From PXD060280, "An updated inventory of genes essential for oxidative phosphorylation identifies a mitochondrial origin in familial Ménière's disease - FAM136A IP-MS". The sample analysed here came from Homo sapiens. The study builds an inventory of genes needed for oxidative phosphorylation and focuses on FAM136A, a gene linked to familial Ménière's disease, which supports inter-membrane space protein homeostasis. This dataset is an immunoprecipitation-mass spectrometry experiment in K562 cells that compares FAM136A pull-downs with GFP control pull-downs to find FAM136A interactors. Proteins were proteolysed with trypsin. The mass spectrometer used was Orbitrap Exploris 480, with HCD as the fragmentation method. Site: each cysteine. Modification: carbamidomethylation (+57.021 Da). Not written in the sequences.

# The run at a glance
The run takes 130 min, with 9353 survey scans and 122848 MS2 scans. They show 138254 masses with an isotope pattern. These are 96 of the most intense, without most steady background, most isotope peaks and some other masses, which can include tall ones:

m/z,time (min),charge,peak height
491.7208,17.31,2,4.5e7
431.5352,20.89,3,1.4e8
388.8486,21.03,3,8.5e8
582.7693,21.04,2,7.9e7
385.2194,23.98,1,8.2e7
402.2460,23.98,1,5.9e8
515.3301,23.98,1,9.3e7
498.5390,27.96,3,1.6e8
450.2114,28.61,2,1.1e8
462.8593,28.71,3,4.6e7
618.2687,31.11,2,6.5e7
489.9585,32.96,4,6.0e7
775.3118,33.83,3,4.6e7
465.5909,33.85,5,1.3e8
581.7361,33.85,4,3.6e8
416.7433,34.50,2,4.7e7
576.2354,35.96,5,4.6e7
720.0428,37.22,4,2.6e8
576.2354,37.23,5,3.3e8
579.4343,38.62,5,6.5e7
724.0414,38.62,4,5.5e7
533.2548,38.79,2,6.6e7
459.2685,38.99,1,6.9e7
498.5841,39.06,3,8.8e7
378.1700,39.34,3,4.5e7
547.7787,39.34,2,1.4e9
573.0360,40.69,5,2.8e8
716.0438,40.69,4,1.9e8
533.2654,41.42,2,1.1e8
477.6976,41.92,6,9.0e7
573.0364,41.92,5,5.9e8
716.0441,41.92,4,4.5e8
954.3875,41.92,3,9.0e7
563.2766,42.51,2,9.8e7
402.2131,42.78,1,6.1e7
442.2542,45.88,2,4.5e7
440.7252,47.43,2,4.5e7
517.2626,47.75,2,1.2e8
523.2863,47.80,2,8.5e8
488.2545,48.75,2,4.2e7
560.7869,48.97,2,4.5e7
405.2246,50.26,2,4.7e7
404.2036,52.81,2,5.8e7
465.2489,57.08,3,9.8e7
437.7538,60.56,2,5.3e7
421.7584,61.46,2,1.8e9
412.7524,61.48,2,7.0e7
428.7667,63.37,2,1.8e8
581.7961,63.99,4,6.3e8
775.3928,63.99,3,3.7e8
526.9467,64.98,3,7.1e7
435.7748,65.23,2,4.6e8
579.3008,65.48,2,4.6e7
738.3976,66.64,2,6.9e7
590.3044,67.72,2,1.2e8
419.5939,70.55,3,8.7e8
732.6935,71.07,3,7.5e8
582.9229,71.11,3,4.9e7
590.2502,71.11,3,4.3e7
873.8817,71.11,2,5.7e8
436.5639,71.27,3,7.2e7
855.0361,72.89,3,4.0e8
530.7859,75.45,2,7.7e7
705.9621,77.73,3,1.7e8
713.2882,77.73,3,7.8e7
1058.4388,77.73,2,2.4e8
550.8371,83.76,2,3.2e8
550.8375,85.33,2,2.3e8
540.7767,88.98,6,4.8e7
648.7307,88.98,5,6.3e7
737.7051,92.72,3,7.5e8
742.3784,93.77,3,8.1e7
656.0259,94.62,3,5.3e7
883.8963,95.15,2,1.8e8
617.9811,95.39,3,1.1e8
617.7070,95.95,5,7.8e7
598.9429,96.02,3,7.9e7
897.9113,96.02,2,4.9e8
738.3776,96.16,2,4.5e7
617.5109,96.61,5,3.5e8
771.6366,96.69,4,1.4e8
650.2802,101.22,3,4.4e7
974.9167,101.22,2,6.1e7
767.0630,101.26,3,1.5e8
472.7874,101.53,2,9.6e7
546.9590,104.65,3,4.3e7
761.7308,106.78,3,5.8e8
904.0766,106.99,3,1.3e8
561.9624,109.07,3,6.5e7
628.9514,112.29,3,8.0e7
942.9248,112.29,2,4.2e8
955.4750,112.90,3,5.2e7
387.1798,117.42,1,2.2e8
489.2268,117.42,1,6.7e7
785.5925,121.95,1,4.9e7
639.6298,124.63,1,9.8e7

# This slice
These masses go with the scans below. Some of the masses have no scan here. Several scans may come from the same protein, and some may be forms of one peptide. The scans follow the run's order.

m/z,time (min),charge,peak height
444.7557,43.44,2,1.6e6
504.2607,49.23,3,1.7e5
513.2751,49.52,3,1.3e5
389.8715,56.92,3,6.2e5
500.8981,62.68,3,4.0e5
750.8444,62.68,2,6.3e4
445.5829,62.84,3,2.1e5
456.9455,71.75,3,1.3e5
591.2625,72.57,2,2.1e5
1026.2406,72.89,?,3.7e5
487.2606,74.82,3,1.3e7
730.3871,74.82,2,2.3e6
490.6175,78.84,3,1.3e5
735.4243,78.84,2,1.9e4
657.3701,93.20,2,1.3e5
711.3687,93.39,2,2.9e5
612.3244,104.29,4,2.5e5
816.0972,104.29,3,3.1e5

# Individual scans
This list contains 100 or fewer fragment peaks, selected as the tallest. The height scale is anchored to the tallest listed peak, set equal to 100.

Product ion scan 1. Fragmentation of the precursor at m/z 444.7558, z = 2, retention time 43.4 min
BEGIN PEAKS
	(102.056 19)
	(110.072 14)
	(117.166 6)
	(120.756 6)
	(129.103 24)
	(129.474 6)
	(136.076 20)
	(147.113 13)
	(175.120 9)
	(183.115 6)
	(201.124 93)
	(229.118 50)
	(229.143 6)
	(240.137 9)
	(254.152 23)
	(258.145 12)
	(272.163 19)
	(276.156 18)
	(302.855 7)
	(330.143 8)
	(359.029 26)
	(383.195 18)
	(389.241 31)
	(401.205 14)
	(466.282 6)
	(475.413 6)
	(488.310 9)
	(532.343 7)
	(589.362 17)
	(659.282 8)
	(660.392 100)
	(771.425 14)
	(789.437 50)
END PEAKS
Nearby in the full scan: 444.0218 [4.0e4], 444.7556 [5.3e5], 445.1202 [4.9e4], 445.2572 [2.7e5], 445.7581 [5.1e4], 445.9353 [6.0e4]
Hits: {"VEATVIEK": "almost certain"}
Source protein: Large ribosomal subunit protein bL21m (MRPL21, Q7Z2W9)
Labelled peaks:
| m/z | ion |
|---|---|
| 660.392 | y6 |
| 201.124 | a2 |
| 229.118 | b2 |
| 789.437 | y7 |
| 389.241 | y3 |
| 129.103 | y1-H2O |
| 102.056 | imm E |
| 272.163 | a3 |
| 383.195 | b4-H2O |
| 276.156 | y2 |
| 589.362 | y5 |
| 771.425 | y7-H2O |
| 401.205 | b4 |
| 147.113 | y1 |
| 258.145 | y2-H2O |
| 488.310 | y4 |

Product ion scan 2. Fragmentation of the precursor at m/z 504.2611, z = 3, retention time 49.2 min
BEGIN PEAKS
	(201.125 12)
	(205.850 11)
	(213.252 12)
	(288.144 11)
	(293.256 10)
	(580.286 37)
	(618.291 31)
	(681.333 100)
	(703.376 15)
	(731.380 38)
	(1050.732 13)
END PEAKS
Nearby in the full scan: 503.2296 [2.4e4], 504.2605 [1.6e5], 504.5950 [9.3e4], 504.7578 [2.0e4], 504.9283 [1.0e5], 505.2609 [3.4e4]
Hits: {"KVNEM(+15.99)IVTGQYGR": "highly likely"}
Source protein: Large ribosomal subunit protein bL21m (MRPL21, Q7Z2W9)
Labelled peaks:
| m/z | ion |
|---|---|
| 681.333 | y6 |
| 731.380 | b6 |
| 580.286 | y5 |
| 618.291 | b5 |
| 703.376 | a6 |
| 201.125 | internal VT |

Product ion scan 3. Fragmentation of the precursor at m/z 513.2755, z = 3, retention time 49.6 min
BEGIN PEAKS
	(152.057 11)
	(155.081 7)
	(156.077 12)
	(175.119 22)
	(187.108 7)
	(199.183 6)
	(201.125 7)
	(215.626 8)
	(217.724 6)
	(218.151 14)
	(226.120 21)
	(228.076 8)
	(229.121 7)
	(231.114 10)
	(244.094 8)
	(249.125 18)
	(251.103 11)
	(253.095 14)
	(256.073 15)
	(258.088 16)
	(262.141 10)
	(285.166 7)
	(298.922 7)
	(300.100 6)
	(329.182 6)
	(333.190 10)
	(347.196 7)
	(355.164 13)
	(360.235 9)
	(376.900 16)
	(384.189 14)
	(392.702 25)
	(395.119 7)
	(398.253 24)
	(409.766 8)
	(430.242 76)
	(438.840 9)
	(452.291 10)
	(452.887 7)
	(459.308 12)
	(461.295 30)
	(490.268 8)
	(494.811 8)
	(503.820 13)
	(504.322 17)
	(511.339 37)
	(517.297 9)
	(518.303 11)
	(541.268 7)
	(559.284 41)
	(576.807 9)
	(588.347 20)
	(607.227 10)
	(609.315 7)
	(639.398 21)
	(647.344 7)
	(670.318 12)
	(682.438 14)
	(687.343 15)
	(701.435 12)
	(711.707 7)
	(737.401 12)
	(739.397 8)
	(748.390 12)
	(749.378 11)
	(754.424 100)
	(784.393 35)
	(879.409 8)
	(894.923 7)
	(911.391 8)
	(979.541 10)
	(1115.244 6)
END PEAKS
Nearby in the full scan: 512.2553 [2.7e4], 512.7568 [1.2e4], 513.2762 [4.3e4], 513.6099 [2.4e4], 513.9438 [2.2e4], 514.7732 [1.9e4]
Hits: {"RQLLQDPQEPSAR": "almost certain"}
Source protein: rRNA methyltransferase 1, mitochondrial (MRM1, Q6IN84)
Labelled peaks:
| m/z | ion |
|---|---|
| 754.424 | b6 |
| 430.242 | y4 |
| 559.284 | y5 |
| 511.339 | b4 |
| 784.393 | y7 |
| 392.702 | y7^2 |
| 398.253 | b3 |
| 175.119 | y1 |
| 639.398 | b5 |
| 226.120 | internal PQ |
| 687.343 | y6 |
| 384.189 | y7-NH3^2 |
| 355.164 | internal PQE |
| 670.318 | y6-NH3 |
| 737.401 | b6-NH3 |
| 333.190 | y3 |
| 979.541 | b8 |
| 490.268 | b8^2 |
| 244.094 | internal QD |
| 215.626 | y4^2 |
| 541.268 | y5-H2O |
| 285.166 | b2 |

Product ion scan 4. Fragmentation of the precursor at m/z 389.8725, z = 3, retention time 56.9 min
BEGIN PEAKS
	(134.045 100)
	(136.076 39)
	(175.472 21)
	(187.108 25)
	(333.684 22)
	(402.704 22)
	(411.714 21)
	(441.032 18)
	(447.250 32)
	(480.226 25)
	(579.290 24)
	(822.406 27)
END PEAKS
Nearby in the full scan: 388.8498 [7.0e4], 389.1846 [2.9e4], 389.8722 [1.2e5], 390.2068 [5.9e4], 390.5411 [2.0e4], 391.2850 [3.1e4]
Hits: {"GAVHDVKDVLD": "more likely than not"}
Source protein: Dermcidin (DCD, P81605), if the peptide is right
Labelled peaks:
| m/z | ion |
|---|---|
| 134.045 | y1 |
| 822.406 | b8 |
| 480.226 | b5 |
| 579.290 | b6 |
| 402.704 | b8-H2O^2 |
| 411.714 | b8^2 |

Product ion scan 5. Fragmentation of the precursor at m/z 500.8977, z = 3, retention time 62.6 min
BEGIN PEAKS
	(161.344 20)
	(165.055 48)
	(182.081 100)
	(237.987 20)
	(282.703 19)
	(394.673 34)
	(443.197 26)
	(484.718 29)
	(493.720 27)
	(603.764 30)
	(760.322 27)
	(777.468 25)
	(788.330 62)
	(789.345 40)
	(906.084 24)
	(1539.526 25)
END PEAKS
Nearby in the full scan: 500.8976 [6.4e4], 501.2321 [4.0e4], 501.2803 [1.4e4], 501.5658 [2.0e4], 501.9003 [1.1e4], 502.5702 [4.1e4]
Hits: {"YRDSHEPTYGIY": "highly likely"}
Source protein: Large ribosomal subunit protein mL38 (MRPL38, Q96DV4)
Labelled peaks:
| m/z | ion |
|---|---|
| 182.081 | y1 |
| 788.330 | b6 |
| 394.673 | b6^2 |
| 603.764 | b10^2 |
| 484.718 | b8-H2O^2 |
| 493.720 | b8^2 |
| 443.197 | b7^2 |

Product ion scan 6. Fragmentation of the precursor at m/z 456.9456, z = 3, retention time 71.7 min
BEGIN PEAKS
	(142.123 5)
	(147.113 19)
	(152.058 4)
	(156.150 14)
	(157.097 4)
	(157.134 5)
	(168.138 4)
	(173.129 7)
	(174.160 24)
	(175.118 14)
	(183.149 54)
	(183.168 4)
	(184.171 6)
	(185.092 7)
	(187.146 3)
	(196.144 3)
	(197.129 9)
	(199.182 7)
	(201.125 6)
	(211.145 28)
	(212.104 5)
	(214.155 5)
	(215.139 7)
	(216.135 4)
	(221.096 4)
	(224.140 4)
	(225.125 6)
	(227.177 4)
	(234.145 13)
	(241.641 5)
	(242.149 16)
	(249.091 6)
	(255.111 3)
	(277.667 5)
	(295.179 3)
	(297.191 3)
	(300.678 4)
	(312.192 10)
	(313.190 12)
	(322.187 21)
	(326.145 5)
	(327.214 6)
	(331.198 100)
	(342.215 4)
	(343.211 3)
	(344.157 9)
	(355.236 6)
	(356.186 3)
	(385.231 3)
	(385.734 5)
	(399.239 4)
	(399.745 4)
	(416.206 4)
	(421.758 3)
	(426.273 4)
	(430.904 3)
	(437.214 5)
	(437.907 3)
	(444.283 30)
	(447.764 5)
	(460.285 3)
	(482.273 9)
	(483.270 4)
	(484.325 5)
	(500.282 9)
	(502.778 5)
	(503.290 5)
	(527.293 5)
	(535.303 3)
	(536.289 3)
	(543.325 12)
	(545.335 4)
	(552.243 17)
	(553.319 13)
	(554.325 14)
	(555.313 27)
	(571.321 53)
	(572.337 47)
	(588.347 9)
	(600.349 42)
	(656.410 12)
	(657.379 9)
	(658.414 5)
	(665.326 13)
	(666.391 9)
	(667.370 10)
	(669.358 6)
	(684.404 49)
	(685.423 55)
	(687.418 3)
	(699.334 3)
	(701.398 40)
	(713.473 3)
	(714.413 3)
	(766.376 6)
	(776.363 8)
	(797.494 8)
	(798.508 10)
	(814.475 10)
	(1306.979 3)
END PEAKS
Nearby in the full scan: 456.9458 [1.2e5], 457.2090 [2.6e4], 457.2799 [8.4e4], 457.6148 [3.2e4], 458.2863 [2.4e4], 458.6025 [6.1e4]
Hits: {"KVNGTAIIQLPSK": "almost certain"}
Source protein: Large ribosomal subunit protein uL2m (MRPL2, Q5T653)
Labelled peaks:
| m/z | ion |
|---|---|
| 331.198 | y3 |
| 685.423 | y6 |
| 571.321 | b6 |
| 684.404 | b7 |
| 572.337 | y5 |
| 444.283 | y4 |
| 211.145 | b2-NH3 |
| 555.313 | y5-NH3 |
| 147.113 | y1 |
| 242.149 | internal IQ |
| 554.325 | y5-H2O |
| 234.145 | y2 |
| 313.190 | y3-H2O |
| 543.325 | a6 |
| 656.410 | a7 |
| 798.508 | y7 |
| 500.282 | b5 |
| 482.273 | b5-H2O |
| 666.391 | b7-H2O |
| 344.157 | internal NGTA |
| 797.494 | b8 |
| 199.182 | internal II-CO |
| 185.092 | internal PS |
| 355.236 | internal IIQ |
| 277.667 | y5-H2O^2 |
| 241.641 | b5-H2O^2 |
| 214.155 | internal IQ-CO |
| 157.097 | y3-H2O^2 |
| 216.135 | y2-H2O |
| 426.273 | y4-H2O |
| 342.215 | b3 |
| 227.177 | internal II |
| 399.239 | b4 |
| 343.211 | y10^3 |

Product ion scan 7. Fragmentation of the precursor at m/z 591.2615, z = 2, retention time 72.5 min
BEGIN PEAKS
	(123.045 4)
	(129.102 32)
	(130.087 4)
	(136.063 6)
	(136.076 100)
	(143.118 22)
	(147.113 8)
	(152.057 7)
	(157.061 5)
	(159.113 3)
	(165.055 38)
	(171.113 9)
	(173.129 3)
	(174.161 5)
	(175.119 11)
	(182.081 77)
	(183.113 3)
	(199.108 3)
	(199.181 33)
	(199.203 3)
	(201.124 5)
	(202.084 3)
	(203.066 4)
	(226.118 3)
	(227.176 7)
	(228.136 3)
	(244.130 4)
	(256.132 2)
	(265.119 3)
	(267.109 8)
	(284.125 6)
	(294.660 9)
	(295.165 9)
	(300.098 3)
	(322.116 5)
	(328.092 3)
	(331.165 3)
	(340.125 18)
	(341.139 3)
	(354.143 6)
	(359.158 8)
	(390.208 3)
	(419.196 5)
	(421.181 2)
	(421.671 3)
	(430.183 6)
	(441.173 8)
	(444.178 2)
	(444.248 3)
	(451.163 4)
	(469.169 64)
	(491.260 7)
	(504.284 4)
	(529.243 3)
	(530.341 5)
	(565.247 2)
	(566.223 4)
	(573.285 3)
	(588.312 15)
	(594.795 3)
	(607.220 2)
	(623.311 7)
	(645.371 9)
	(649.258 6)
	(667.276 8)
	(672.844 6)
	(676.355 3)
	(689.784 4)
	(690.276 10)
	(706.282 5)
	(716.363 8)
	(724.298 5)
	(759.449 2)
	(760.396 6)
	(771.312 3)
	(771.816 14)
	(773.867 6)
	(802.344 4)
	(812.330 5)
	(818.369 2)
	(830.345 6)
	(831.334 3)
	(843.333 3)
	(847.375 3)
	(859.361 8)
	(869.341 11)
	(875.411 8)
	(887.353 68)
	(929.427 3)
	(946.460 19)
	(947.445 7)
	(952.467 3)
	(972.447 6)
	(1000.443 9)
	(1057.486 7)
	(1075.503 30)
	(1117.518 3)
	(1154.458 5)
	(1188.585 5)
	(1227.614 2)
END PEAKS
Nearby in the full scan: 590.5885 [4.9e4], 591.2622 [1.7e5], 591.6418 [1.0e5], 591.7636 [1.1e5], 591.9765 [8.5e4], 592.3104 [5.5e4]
Compared with scan 5, this peptide measures about 319.16 Da lighter. Recurring here: scan 5's y1. Shifted by that mass, divided by the ion's charge: scan 5's b6 to 469.169 (b4 here), b10^2 to 444.178 (b8^2 here).
Hits: {"DSHEPTYGIY": "almost certain"}
Source protein: Large ribosomal subunit protein mL38 (MRPL38, Q96DV4)
Labelled peaks:
| m/z | ion |
|---|---|
| 136.076 | imm Y |
| 182.081 | y1 |
| 887.353 | b8 |
| 469.169 | b4 |
| 143.118 | internal GI-CO |
| 340.125 | b3 |
| 869.341 | b8-H2O |
| 1000.443 | b9 |
| 295.165 | y2 |
| 171.113 | internal GI |
| 859.361 | a8 |
| 667.276 | b6 |
| 441.173 | a4 |
| 267.109 | internal HE |
| 649.258 | b6-H2O |
| 972.447 | a9 |
| 830.345 | b7 |
| 354.143 | internal SHE |
| 322.116 | b3-H2O |
| 419.196 | internal PTYG |
| 812.330 | b7-H2O |
| 451.163 | b4-H2O |
| 566.223 | b5 |
| 203.066 | b2 |
| 265.119 | internal TY |
| 199.108 | internal PT |
| 444.178 | b8^2 |

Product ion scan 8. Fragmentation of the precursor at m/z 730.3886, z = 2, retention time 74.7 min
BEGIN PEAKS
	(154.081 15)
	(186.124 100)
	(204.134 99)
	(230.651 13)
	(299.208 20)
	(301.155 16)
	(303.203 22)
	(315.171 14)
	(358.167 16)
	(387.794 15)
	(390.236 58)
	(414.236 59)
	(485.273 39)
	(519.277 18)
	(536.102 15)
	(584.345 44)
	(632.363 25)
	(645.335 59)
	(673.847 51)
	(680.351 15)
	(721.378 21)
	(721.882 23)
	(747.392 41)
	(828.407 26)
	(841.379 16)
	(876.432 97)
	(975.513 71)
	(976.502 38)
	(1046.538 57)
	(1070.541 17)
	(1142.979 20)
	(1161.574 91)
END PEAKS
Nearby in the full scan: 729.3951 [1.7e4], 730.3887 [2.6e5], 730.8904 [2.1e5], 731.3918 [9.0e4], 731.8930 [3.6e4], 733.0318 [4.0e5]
Hits: {"LGKDAVEDLESVGK": "almost certain"}
Source protein: Dermcidin (DCD, P81605)
Labelled peaks:
| m/z | ion |
|---|---|
| 186.124 | y2-H2O |
| 204.134 | y2 |
| 876.432 | y8 |
| 1161.574 | y11 |
| 975.513 | y9 |
| 414.236 | b4 |
| 645.335 | y12^2 |
| 390.236 | y4 |
| 1046.538 | y10 |
| 673.847 | y13^2 |
| 584.345 | b6 |
| 747.392 | y7 |
| 485.273 | b5 |
| 828.407 | b8 |
| 632.363 | y6 |
| 721.882 | prec-NH3^2 |
| 303.203 | y3 |
| 721.378 | prec-H2O^2 |
| 299.208 | b3 |
| 519.277 | y5 |
| 1070.541 | b10 |

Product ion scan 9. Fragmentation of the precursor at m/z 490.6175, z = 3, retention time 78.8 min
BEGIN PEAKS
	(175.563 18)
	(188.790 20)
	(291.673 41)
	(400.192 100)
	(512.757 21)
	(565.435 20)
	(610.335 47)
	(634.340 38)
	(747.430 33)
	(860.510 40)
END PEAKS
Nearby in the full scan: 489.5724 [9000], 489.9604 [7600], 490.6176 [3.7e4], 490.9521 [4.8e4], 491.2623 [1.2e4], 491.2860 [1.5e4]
Hits: {"RDQPIILTSELGK": "highly likely"}
Source protein: Interleukin-36 gamma (IL36G, Q9NZH8)
Labelled peaks:
| m/z | ion |
|---|---|
| 400.192 | b3 |
| 610.335 | b5 |
| 860.510 | y8 |
| 634.340 | y6 |
| 747.430 | y7 |

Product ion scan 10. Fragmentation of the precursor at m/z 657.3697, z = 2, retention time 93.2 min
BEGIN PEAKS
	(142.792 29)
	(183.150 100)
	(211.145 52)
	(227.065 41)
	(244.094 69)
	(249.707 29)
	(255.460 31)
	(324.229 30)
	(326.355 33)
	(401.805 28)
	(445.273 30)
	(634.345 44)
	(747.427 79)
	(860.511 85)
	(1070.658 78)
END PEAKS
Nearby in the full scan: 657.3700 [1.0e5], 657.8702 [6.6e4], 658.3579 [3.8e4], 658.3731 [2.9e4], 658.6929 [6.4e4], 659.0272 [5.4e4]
Compared with scan 9, the neutral mass is about 156.11 Da lighter. Shared peaks include scan 9's y6, y7 and y8. Moved by the same mass: scan 9's b3 to 244.094 (b2 here).
Hits: {"DQPIILTSELGK": "highly likely"}
Source protein: Interleukin-36 gamma (IL36G, Q9NZH8)
Labelled peaks:
| m/z | ion |
|---|---|
| 183.150 | internal PI-CO |
| 860.511 | y8 |
| 747.427 | y7 |
| 1070.658 | y10 |
| 244.094 | b2 |
| 211.145 | internal PI |
| 634.345 | y6 |
| 227.065 | b2-NH3 |
| 324.229 | internal PII |

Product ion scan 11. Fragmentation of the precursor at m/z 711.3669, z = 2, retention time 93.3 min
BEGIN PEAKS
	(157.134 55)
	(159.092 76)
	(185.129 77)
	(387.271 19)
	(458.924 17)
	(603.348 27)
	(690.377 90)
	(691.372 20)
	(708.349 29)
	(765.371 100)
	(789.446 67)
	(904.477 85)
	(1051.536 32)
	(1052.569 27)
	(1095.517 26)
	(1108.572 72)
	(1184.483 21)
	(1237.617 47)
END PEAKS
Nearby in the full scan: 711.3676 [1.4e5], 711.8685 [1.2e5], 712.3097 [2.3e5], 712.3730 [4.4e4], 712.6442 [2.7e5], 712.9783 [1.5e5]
Hits: {"LAEGFDVSTDVIR": "almost certain"}
Source protein: Neugrin (NGRN, Q9NPE2)
Labelled peaks:
| m/z | ion |
|---|---|
| 690.377 | y6 |
| 904.477 | y8 |
| 185.129 | b2 |
| 1108.572 | y10 |
| 789.446 | y7 |
| 157.134 | a2 |
| 1237.617 | y11 |
| 1051.536 | y9 |
| 603.348 | y5 |
| 387.271 | y3 |

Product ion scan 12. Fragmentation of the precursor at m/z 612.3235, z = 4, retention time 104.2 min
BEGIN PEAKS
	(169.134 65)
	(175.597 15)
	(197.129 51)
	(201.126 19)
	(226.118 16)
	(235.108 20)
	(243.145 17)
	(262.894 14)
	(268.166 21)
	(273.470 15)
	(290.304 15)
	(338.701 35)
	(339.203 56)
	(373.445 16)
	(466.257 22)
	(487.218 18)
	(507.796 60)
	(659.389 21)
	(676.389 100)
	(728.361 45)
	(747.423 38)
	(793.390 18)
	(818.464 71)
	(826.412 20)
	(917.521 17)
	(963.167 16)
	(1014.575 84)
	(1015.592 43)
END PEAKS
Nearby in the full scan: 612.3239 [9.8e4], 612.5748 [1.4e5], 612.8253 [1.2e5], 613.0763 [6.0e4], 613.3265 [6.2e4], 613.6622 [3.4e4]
Hits: {"NKEIQDLEESFVPVAAPLGHPR": "highly likely"}
Source protein: Neugrin (NGRN, Q9NPE2)
Labelled peaks:
| m/z | ion |
|---|---|
| 676.389 | y6 |
| 1014.575 | y10 |
| 818.464 | y8 |
| 169.134 | internal VP-CO |
| 507.796 | y10^2 |
| 339.203 | internal PVAA |
| 197.129 | internal VP |
| 728.361 | b6 |
| 747.423 | y7 |
| 338.701 | y6^2 |
| 466.257 | y4 |
| 268.166 | internal PVA |
| 235.108 | internal SF |
| 243.145 | b2 |
| 917.521 | y9 |
| 226.118 | b2-NH3 |

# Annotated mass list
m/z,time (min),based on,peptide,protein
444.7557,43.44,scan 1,VEATVIEK,MRPL21
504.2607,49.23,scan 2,KVNEM(+15.99)IVTGQYGR,MRPL21
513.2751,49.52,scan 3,RQLLQDPQEPSAR,MRM1
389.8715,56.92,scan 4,GAVHDVKDVLD (uncertain),"DCD, if the peptide is right"
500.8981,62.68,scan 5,YRDSHEPTYGIY,MRPL38
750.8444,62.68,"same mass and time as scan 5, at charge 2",YRDSHEPTYGIY,MRPL38
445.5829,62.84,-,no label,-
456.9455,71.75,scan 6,KVNGTAIIQLPSK,MRPL2
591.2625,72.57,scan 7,DSHEPTYGIY,MRPL38
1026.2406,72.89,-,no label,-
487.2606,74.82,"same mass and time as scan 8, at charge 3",LGKDAVEDLESVGK,DCD
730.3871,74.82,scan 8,LGKDAVEDLESVGK,DCD
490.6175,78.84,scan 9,RDQPIILTSELGK,IL36G
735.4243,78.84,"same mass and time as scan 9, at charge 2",RDQPIILTSELGK,IL36G
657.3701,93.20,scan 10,DQPIILTSELGK,IL36G
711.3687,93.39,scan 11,LAEGFDVSTDVIR,NGRN
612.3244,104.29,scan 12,NKEIQDLEESFVPVAAPLGHPR,NGRN
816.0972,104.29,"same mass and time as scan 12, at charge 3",NKEIQDLEESFVPVAAPLGHPR,NGRN

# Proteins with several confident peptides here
- Scans 1 and 2: 2 peptides of Large ribosomal subunit protein bL21m (MRPL21, Q7Z2W9). These scans cover residues 82-94 and 156-163 of its 205 residues.
- Scans 5 and 7: 2 peptides of Large ribosomal subunit protein mL38 (MRPL38, Q96DV4). These scans cover residues 369-380 of its 380 residues.
- Scans 9 and 10: 2 peptides of Interleukin-36 gamma (IL36G, Q9NZH8). These scans cover residues 145-157 of its 169 residues.
- Scans 11 and 12: 2 peptides of Neugrin (NGRN, Q9NPE2). These scans cover residues 107-119 and 211-232 of its 291 residues.